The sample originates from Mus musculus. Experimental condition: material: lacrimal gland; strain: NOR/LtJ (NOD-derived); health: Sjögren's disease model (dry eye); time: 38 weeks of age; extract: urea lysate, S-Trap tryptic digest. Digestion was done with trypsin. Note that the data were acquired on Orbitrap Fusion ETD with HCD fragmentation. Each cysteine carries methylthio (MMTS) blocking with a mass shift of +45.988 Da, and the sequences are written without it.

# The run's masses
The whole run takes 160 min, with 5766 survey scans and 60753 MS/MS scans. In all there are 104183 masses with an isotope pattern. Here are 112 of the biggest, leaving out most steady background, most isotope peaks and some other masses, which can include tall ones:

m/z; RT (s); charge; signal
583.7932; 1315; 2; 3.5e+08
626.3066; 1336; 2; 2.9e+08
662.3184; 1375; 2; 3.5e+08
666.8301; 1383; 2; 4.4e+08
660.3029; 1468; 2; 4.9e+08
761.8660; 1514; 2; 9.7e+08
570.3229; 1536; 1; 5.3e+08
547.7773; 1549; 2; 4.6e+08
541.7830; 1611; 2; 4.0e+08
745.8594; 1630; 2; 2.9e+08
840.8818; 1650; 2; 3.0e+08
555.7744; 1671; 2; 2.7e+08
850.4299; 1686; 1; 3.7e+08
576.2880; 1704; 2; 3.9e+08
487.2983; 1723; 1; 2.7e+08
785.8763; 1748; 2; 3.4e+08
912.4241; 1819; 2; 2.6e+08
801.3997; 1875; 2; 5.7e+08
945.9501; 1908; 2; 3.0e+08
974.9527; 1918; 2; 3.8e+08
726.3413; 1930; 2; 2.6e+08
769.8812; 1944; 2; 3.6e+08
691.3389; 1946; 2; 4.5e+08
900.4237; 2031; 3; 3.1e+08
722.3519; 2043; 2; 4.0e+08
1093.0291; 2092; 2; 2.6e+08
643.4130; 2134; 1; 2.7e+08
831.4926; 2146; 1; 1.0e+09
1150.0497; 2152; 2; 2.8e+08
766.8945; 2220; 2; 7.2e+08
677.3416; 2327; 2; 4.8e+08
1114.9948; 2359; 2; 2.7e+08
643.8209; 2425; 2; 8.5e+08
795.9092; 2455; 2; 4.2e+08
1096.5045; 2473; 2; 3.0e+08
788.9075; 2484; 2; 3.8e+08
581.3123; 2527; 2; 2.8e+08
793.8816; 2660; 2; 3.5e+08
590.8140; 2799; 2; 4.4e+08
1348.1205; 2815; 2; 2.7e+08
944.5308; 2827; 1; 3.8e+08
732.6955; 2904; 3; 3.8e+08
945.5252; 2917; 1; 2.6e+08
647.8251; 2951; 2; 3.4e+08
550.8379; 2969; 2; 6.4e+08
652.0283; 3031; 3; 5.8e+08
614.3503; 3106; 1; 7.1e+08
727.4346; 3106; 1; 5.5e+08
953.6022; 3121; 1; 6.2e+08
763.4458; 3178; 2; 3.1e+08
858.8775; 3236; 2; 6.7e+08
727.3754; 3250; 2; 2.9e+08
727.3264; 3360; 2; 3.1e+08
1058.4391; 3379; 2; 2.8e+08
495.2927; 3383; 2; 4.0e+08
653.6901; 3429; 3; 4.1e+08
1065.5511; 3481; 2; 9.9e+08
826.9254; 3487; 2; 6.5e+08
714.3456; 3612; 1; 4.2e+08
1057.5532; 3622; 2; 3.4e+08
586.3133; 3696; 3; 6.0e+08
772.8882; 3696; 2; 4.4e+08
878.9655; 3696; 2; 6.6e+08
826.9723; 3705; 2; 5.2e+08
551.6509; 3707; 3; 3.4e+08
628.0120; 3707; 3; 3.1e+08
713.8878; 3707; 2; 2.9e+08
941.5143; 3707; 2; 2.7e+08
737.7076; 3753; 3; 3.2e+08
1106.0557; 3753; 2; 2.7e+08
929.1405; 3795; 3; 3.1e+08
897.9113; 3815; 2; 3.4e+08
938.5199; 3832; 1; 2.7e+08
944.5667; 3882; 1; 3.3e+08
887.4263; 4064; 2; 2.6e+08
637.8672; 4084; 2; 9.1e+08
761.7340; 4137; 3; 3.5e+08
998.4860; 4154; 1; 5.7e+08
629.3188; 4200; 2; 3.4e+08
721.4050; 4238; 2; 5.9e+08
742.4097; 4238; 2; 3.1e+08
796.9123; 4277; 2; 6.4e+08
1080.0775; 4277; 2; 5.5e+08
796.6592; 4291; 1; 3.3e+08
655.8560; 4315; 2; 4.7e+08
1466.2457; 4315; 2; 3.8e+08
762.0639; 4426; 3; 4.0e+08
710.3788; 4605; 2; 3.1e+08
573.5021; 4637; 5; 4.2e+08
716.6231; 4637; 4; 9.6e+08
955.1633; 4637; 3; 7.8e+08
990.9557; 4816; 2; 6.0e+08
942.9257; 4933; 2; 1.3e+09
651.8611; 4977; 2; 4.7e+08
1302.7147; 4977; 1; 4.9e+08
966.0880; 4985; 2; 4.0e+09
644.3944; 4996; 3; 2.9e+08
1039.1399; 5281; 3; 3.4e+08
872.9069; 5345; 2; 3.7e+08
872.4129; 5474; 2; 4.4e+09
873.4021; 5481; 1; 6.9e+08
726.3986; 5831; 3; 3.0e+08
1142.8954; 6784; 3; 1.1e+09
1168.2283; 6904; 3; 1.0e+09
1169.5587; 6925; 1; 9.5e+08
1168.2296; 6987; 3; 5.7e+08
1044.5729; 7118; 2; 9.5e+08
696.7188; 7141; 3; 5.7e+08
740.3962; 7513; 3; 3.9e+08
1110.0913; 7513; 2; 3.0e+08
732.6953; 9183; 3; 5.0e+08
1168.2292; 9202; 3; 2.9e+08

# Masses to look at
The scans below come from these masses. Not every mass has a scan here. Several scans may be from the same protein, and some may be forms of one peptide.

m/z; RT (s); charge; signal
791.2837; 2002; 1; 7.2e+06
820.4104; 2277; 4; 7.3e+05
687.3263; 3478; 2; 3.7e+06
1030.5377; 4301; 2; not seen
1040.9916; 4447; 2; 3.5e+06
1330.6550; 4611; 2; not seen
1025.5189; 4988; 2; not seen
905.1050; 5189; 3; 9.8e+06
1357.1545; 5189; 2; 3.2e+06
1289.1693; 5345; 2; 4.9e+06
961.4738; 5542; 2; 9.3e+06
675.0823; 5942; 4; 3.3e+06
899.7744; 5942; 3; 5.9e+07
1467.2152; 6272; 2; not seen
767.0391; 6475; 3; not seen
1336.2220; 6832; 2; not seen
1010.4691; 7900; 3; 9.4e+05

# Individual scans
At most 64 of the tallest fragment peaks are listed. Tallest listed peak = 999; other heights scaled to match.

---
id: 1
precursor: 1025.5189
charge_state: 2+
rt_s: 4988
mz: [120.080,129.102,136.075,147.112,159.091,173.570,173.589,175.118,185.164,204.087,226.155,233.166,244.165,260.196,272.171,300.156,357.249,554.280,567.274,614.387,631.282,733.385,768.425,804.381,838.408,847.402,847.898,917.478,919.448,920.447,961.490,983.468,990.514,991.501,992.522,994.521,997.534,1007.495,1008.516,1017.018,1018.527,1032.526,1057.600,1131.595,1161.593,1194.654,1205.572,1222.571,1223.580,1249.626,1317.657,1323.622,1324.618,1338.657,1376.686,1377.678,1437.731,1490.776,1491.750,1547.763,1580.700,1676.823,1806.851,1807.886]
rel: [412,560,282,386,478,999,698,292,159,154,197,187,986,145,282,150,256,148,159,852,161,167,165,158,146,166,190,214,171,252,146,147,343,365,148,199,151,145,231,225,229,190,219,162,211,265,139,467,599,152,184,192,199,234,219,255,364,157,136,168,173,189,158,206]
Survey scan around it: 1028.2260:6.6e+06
Putative IDs:
1. KFLDGNELTLADCNLLPK [99%]
Fragment assignments: [(120.080, "imm F"), (129.102, "y1-H2O"), (147.112, "y1"), (226.155, "y2-H2O"), (244.165, "y2"), (300.156, "LAD internal"), (357.249, "y3"), (733.385, "y6"), (804.381, "b7"), (838.408, "b15-H2O++"), (847.402, "b15++"), (847.898, "b15++ 13C"), (917.478, "b8"), (919.448, "y8"), (961.490, "y17++"), (1017.018, "precursor-NH3++"), (1018.527, "b9"), (1032.526, "y9"), (1131.595, "b10"), (1317.657, "b12"), (1580.700, "b14"), (1806.851, "b16")]

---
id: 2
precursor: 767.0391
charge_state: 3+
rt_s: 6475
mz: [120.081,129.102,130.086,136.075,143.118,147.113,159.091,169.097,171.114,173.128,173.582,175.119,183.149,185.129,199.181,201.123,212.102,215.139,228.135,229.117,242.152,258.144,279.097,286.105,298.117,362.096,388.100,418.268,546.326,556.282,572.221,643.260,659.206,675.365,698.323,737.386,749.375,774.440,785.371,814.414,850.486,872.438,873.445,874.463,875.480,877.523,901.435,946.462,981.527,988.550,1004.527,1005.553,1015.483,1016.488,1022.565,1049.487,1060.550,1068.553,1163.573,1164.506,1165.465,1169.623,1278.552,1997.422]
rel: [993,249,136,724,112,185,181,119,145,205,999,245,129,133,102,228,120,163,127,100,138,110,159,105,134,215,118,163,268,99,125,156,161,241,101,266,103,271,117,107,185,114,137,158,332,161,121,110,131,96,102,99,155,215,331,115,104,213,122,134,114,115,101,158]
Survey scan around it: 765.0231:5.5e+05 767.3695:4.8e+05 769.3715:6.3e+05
Putative IDs:
1. NPLSDPLYDCIFTVEGAGLTK [99%]
Fragment assignments: [(120.081, "imm F"), (129.102, "y1-H2O"), (130.086, "y1-NH3"), (136.075, "imm Y"), (147.113, "y1"), (201.123, "y4-NH3++"), (212.102, "b2"), (242.152, "AGL internal"), (418.268, "y4"), (546.326, "y6"), (675.365, "y7"), (737.386, "b7"), (774.440, "y8"), (875.480, "y9"), (1004.527, "y10-H2O"), (1015.483, "b9"), (1022.565, "y10")]

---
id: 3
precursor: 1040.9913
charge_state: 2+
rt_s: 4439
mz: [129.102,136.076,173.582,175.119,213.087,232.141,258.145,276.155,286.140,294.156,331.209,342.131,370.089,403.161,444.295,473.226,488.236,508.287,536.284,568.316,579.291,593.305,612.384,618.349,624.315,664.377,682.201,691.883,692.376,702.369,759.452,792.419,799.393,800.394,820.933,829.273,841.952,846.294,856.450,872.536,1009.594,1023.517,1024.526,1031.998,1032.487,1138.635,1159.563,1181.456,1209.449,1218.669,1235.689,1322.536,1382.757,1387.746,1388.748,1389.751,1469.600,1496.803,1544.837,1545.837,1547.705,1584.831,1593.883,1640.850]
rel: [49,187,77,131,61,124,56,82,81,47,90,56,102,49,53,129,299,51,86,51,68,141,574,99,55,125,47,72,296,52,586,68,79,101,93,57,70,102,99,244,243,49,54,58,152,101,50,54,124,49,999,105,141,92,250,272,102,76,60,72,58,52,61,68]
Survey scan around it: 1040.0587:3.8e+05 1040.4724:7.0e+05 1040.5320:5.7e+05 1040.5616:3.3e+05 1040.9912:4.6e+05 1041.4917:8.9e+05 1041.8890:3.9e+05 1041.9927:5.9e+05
Putative IDs:
1. CGYAGSNFPEHIFPALVGR [99%]
Fragment assignments: [(136.076, "imm Y"), (175.119, "y1"), (232.141, "y2"), (331.209, "y3"), (370.089, "b3"), (444.295, "y4"), (612.384, "y6"), (618.349, "y11++"), (624.315, "PEHIF internal"), (682.201, "b7-NH3"), (691.883, "y12++"), (759.452, "y7"), (792.419, "y14++"), (820.933, "y15++"), (829.273, "b8-NH3"), (846.294, "b8"), (856.450, "y16++"), (872.536, "y8"), (1009.594, "y9"), (1032.487, "precursor-NH3++"), (1138.635, "y10"), (1181.456, "a11"), (1209.449, "b11"), (1218.669, "y11-NH3"), (1235.689, "y11"), (1322.536, "b12"), (1382.757, "y12"), (1469.600, "b13"), (1496.803, "y13"), (1640.850, "y15")]

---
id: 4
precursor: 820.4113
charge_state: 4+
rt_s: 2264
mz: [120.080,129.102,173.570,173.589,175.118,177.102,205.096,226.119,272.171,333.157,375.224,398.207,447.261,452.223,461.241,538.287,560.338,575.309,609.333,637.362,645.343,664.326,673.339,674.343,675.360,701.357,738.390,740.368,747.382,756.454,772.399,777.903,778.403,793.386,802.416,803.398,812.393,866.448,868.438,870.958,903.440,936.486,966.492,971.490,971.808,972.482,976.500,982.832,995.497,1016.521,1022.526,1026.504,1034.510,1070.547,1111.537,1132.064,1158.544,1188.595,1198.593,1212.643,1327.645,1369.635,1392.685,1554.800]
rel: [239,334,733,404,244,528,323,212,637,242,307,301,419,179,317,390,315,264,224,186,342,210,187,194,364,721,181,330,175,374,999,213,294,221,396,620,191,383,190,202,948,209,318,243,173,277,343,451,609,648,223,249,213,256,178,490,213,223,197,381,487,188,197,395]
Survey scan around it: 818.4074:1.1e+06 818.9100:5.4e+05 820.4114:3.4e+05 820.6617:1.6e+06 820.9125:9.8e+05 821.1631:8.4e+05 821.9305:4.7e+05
Putative IDs:
1. GFQPSRPTAQQEPDGKPASSPVIMASQTTHK [90%]
Fragment assignments: [(120.080, "imm F"), (129.102, "y1-H2O"), (177.102, "a2"), (205.096, "b2"), (226.119, "QP internal"), (333.157, "b3"), (398.207, "PTAQ internal"), (452.223, "y8++"), (664.326, "b12++"), (673.339, "b6"), (701.357, "y6"), (772.399, "y7"), (777.903, "y15++"), (778.403, "y15++ 13C"), (803.398, "y23+++"), (903.440, "y8"), (976.500, "y19++"), (982.832, "y28+++"), (1016.521, "y9"), (1070.547, "b10"), (1132.064, "b22++"), (1188.595, "b23++"), (1198.593, "b11"), (1212.643, "y11"), (1327.645, "b12"), (1554.800, "y15")]

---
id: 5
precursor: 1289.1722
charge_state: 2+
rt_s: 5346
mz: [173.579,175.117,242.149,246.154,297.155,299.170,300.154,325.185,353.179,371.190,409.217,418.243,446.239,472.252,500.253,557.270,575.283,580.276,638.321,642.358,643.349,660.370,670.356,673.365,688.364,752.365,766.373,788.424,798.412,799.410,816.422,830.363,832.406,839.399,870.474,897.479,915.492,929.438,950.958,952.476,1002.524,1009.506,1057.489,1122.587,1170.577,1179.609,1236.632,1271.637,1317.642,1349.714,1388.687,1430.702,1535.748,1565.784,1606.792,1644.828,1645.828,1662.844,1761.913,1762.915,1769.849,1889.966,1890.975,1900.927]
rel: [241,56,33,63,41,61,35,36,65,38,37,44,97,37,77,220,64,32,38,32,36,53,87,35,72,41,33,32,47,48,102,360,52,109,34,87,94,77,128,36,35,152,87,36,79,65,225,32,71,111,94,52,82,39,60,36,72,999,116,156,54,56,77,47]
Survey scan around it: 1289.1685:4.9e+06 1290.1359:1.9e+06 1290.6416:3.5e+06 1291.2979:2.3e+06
Putative IDs:
1. ELGAFGLQVPSELGGLGLSNTQYAR [99%]
Fragment assignments: [(175.117, "y1"), (242.149, "LQ internal"), (246.154, "y2"), (299.170, "GLQ internal"), (300.154, "b3"), (325.185, "QVP internal"), (353.179, "b4-H2O"), (371.190, "b4"), (409.217, "y3"), (446.239, "FGLQ internal"), (500.253, "b5-H2O"), (557.270, "b6-H2O"), (575.283, "b6"), (638.321, "y5"), (660.370, "a7"), (670.356, "b7-H2O"), (688.364, "b7"), (752.365, "y6"), (788.424, "a8"), (798.412, "b8-H2O"), (799.410, "b8-NH3"), (816.422, "b8"), (839.399, "y7"), (897.479, "b9-H2O"), (915.492, "b9"), (952.476, "y8"), (1009.506, "y9"), (1122.587, "y10"), (1179.609, "y11"), (1236.632, "y12"), (1349.714, "y13"), (1565.784, "y15"), (1644.828, "y16-H2O"), (1645.828, "y16-NH3"), (1662.844, "y16"), (1761.913, "y17"), (1762.915, "y17 13C"), (1889.966, "y18"), (1890.975, "y18 13C")]

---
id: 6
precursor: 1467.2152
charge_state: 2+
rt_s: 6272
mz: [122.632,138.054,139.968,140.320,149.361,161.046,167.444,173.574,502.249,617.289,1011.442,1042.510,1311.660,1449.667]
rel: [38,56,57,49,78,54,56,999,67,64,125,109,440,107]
Putative IDs:
1. YDTEFQNLLEQLQPTAGNAYELFTK [60%]
Fragment assignments: [(1011.442, "b8"), (1042.510, "y9"), (1311.660, "y12")]

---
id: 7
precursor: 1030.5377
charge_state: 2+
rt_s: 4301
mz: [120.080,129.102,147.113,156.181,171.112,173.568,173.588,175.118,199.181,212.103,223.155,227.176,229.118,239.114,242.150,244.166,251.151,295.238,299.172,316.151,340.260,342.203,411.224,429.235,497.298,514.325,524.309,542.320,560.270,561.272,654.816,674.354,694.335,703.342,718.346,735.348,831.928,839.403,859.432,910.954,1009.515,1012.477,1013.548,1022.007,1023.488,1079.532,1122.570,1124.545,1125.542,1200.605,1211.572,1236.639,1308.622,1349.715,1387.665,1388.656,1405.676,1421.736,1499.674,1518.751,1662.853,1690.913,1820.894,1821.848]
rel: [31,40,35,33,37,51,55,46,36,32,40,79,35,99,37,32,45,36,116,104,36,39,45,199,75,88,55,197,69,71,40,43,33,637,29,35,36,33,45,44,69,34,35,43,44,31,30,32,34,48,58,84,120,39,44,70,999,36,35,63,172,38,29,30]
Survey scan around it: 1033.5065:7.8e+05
Relative to scan 5, the neutral mass is about 517.27 Da lighter. Recurring here: scan 5's y1, y7, y9, y10, y12, y13 and y16.
Putative IDs:
1. GLQVPSELGGLGLSNTQYAR [80%]
Fragment assignments: [(171.112, "b2"), (175.118, "y1"), (299.172, "b3"), (694.335, "b7-NH3"), (735.348, "y6-NH3"), (831.928, "y16++"), (839.403, "y7"), (1009.515, "y9"), (1122.570, "y10"), (1236.639, "y12"), (1349.715, "y13"), (1662.853, "y16")]

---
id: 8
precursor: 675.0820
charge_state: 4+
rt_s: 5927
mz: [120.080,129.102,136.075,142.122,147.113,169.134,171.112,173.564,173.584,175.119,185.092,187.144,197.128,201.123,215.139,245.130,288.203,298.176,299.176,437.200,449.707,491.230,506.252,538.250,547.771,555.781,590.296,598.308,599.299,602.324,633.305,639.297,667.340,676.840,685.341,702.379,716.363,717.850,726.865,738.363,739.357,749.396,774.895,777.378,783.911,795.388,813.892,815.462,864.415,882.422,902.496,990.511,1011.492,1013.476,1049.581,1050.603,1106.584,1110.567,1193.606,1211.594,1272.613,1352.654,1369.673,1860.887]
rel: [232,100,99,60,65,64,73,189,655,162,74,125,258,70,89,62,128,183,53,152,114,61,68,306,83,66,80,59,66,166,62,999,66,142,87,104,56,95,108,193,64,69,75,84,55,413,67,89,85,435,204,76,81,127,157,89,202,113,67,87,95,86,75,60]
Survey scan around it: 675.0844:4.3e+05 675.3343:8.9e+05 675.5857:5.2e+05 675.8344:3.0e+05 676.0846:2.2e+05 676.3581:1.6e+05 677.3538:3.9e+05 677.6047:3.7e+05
Putative IDs:
1. LTTPTYGDLNHLVSATMSGVTTCLR [90%]
Fragment assignments: [(136.075, "imm Y"), (175.119, "y1"), (187.144, "a2"), (197.128, "b2-H2O"), (201.123, "VT internal"), (215.139, "b2"), (288.203, "y2"), (298.176, "b3-H2O"), (437.200, "y3"), (538.250, "y4"), (639.297, "y5"), (716.363, "b7-H2O"), (738.363, "y6"), (777.378, "y7-H2O"), (795.388, "y7"), (864.415, "y8-H2O"), (882.422, "y8")]

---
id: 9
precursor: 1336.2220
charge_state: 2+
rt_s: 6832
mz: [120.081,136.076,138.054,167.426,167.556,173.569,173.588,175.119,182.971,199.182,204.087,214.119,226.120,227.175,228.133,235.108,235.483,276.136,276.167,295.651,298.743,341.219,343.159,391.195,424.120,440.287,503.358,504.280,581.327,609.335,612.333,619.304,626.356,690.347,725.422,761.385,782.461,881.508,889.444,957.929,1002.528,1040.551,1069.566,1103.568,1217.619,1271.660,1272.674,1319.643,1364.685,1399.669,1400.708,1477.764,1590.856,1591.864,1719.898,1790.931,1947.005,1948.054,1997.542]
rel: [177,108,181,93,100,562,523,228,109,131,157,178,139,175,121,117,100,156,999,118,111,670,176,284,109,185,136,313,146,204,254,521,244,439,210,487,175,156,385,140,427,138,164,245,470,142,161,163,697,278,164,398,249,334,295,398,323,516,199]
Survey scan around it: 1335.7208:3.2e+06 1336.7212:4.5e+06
Putative IDs:
1. LINVEGVGVAELLFNTIQAADIDTR [99%]
Fragment assignments: [(120.081, "imm F"), (175.119, "y1"), (199.182, "a2"), (214.119, "NV internal"), (227.175, "b2"), (276.167, "y2"), (341.219, "b3"), (343.159, "NVE internal"), (391.195, "y3"), (440.287, "b4"), (504.280, "y4"), (609.335, "b6-NH3"), (619.304, "y5"), (626.356, "b6"), (690.347, "y6"), (725.422, "b7"), (761.385, "y7"), (881.508, "b9"), (889.444, "y8"), (1002.528, "y9"), (1103.568, "y10"), (1217.619, "y11"), (1364.685, "y12"), (1477.764, "y13"), (1590.856, "y14"), (1591.864, "y14 13C"), (1719.898, "y15"), (1790.931, "y16"), (1947.005, "y18")]

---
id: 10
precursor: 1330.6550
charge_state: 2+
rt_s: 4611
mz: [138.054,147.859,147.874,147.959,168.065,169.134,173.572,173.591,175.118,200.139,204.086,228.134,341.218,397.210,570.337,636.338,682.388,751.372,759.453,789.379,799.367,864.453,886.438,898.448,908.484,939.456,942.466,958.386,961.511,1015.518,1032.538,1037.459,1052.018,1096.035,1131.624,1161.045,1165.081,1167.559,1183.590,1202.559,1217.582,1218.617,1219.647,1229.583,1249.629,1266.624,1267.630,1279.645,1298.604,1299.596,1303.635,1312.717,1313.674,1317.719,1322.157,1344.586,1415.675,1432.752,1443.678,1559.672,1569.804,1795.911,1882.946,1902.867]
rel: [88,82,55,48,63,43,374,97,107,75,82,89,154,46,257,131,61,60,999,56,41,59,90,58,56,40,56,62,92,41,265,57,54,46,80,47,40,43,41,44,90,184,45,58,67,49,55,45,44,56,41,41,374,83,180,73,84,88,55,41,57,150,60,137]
Putative IDs:
1. KPVEGYDISFLITNFHTEQMYK [60%]
2. SRYTTPAGEVRYAAVTQFEATDAR [5%]
Another sequence also explains some of the peaks.
Fragment assignments (first sequence): [(789.379, "b7"), (799.367, "y6"), (1167.559, "b20-NH3++"), (1249.629, "b11"), (1266.624, "y21++"), (1298.604, "y10"), (1322.157, "precursor-NH3++")]

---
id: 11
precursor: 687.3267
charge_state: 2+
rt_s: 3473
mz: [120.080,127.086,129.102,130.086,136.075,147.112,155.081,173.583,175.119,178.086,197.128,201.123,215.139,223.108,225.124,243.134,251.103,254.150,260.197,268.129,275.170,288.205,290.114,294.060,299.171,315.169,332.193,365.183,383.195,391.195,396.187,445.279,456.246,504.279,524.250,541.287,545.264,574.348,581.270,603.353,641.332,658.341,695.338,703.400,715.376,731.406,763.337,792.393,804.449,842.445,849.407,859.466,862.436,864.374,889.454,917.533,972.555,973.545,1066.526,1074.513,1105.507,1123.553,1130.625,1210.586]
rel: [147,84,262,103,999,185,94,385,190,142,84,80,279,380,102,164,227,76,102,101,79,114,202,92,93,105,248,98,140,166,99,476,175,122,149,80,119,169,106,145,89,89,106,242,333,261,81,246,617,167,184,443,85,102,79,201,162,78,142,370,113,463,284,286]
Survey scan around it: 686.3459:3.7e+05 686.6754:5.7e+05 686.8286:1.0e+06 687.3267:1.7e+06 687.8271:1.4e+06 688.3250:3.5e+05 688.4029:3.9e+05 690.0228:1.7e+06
Putative IDs:
1. YSGCLTESNLIK [99%]
Fragment assignments: [(129.102, "y1-H2O"), (130.086, "y1-NH3"), (136.075, "imm Y"), (147.112, "y1"), (223.108, "a2"), (251.103, "b2"), (260.197, "y2"), (290.114, "b3-H2O"), (294.060, "SGC internal"), (315.169, "SNL internal"), (574.348, "y5"), (703.400, "y6"), (804.449, "y7"), (917.533, "y8"), (1066.526, "y9"), (1123.553, "y10"), (1210.586, "y11")]
Probably co-isolated: ELGTIQQVISER, charge 2, m/z 686.88; its peaks: y1 175.119, b2 243.134, y3 391.195, y4 504.279, y6 731.406, y7 859.466, y8 972.555, y10 1130.625

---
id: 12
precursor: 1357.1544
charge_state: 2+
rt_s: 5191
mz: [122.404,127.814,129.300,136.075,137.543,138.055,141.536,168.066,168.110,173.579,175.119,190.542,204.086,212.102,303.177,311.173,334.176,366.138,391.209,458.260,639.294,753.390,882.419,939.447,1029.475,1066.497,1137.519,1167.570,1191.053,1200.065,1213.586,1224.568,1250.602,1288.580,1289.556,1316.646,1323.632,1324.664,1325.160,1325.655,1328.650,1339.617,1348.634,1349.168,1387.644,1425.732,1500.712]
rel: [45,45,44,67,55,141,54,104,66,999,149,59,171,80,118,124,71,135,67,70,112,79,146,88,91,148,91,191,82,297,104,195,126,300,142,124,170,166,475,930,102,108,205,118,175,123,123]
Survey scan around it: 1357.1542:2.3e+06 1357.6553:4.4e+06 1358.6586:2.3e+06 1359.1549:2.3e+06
Relative to scan 8, this peptide measures about 16.00 Da heavier. The peaks in common include scan 8's y1, y5 and y8.
Putative IDs:
1. LTTPTYGDLNHLVSATM(ox)SGVTTCLR [90%]
Fragment assignments: [(136.075, "imm Y"), (175.119, "y1"), (639.294, "y5"), (882.419, "y8"), (1066.497, "y10-CH4SO"), (1191.053, "y22-NH3++"), (1213.586, "b11"), (1224.568, "y12-CH4SO"), (1288.580, "y12"), (1323.632, "y13-CH4SO"), (1325.160, "precursor-CH4SO++"), (1325.655, "precursor-CH4SO++ 13C"), (1348.634, "precursor-NH3++"), (1387.644, "y13"), (1425.732, "b13"), (1500.712, "y14")]

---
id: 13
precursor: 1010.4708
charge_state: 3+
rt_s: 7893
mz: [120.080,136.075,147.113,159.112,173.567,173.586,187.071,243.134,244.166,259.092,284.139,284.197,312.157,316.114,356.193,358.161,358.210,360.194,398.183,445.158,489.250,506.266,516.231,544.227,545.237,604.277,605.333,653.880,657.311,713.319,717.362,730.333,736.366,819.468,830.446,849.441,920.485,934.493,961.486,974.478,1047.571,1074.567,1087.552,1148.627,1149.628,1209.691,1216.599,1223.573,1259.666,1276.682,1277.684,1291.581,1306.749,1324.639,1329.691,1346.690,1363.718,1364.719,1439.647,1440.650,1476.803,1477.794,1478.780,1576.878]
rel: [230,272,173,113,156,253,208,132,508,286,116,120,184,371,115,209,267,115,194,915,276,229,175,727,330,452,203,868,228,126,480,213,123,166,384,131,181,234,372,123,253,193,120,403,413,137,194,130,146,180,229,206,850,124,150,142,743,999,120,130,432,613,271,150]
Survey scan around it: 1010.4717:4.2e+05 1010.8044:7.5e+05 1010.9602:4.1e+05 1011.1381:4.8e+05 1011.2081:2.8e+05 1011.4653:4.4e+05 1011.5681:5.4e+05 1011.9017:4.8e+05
Putative IDs:
1. SVPWNFGQFEDGILDTCLMLLDMNPK [90%]
Fragment assignments: [(120.080, "imm F"), (147.113, "y1"), (159.112, "a2"), (244.166, "y2"), (284.197, "GIL internal"), (358.210, "y3"), (398.183, "PWN internal"), (489.250, "y4"), (604.277, "y5"), (717.362, "y6"), (730.333, "PWNFGQ internal"), (830.446, "y7"), (961.486, "y8"), (1074.567, "y9"), (1223.573, "y10"), (1439.647, "y12"), (1440.650, "y12 13C")]
Probably co-isolated: DAEEVISQTIDTIVDMIK, charge 2, m/z 1010.52; its peaks: b2 187.071, b3 316.114, b4 445.158, y4 506.266, b5 544.227, y5 605.333, b6 657.311, y7 819.468, y8 934.493, y9 1047.571, y10 1148.627, y11 1276.682, y12 1363.718, y13 1476.803

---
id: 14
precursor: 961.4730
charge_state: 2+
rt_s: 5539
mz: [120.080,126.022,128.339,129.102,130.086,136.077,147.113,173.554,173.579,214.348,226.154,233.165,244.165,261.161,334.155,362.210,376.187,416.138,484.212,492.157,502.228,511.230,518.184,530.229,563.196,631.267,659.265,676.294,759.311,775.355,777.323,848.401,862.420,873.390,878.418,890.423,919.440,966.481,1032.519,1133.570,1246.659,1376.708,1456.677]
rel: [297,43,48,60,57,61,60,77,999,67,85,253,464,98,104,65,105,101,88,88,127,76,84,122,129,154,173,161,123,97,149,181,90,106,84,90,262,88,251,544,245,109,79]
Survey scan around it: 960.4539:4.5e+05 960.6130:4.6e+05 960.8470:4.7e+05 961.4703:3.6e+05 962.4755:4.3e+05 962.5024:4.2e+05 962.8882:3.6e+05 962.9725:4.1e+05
Compared with scan 1, this peptide measures about 128.09 Da lighter. The peaks in common include scan 1's y1, y2, y8 and y9. Moved by the same mass: that scan's b7 to 676.294 (b6 here), b9 to 890.423 (b8 here).
Putative IDs:
1. FLDGNELTLADCNLLPK [99%]
Fragment assignments: [(120.080, "imm F"), (129.102, "y1-H2O"), (130.086, "y1-NH3"), (147.113, "y1"), (226.154, "y2-H2O"), (233.165, "a2"), (244.165, "y2"), (261.161, "b2"), (376.187, "b3"), (492.157, "DCNL internal"), (530.229, "b5-NH3"), (659.265, "b6-NH3"), (676.294, "b6"), (848.401, "y7"), (873.390, "b8-NH3"), (890.423, "b8"), (919.440, "y8"), (1032.519, "y9"), (1133.570, "y10"), (1246.659, "y11")]

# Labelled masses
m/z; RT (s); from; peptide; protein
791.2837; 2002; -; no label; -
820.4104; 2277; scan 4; GFQPSRPTAQQEPDGKPASSPVIMASQTTHK; Copb2
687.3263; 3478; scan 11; YSGCLTESNLIK; Tgm2
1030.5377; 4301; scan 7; GLQVPSELGGLGLSNTQYAR (uncertain); Acadvl, if the peptide is right
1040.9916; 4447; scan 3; CGYAGSNFPEHIFPALVGR; Actr2
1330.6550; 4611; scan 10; KPVEGYDISFLITNFHTEQMYK (uncertain); Arpc4, if the peptide is right
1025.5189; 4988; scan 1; KFLDGNELTLADCNLLPK; Clic1
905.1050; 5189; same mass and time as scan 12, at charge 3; LTTPTYGDLNHLVSATM(ox)SGVTTCLR; Tubb4b (or a close relative)
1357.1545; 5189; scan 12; LTTPTYGDLNHLVSATM(ox)SGVTTCLR; Tubb4b (or a close relative)
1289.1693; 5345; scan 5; ELGAFGLQVPSELGGLGLSNTQYAR; Acadvl
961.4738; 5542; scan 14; FLDGNELTLADCNLLPK; Clic1
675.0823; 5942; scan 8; LTTPTYGDLNHLVSATMSGVTTCLR; Tubb4b (or a close relative)
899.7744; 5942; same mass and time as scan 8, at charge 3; LTTPTYGDLNHLVSATMSGVTTCLR; Tubb4b (or a close relative)
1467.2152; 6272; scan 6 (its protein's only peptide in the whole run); YDTEFQNLLEQLQPTAGNAYELFTK (uncertain); Bak1, if the peptide is right (rests on one peptide)
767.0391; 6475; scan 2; NPLSDPLYDCIFTVEGAGLTK; Tgm2
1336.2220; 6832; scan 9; LINVEGVGVAELLFNTIQAADIDTR; Actr2
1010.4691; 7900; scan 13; SVPWNFGQFEDGILDTCLMLLDMNPK; Tgm2

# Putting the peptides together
- Scans 1 and 14: 2 peptides of Chloride intracellular channel protein 1 (Clic1, Q9Z1Q5). These scans cover residues 166-183 of its 241 residues.
- Scans 2, 11 and 13: 3 peptides of Protein-glutamine gamma-glutamyltransferase 2 (Tgm2, P21981). These scans cover residues 177-202, 550-561 and 610-630 of its 686 residues.
- Scans 3 and 9: 2 peptides of Actin-related protein 2 (Actr2, P61161). These scans cover residues 20-38 and 270-294 of its 394 residues.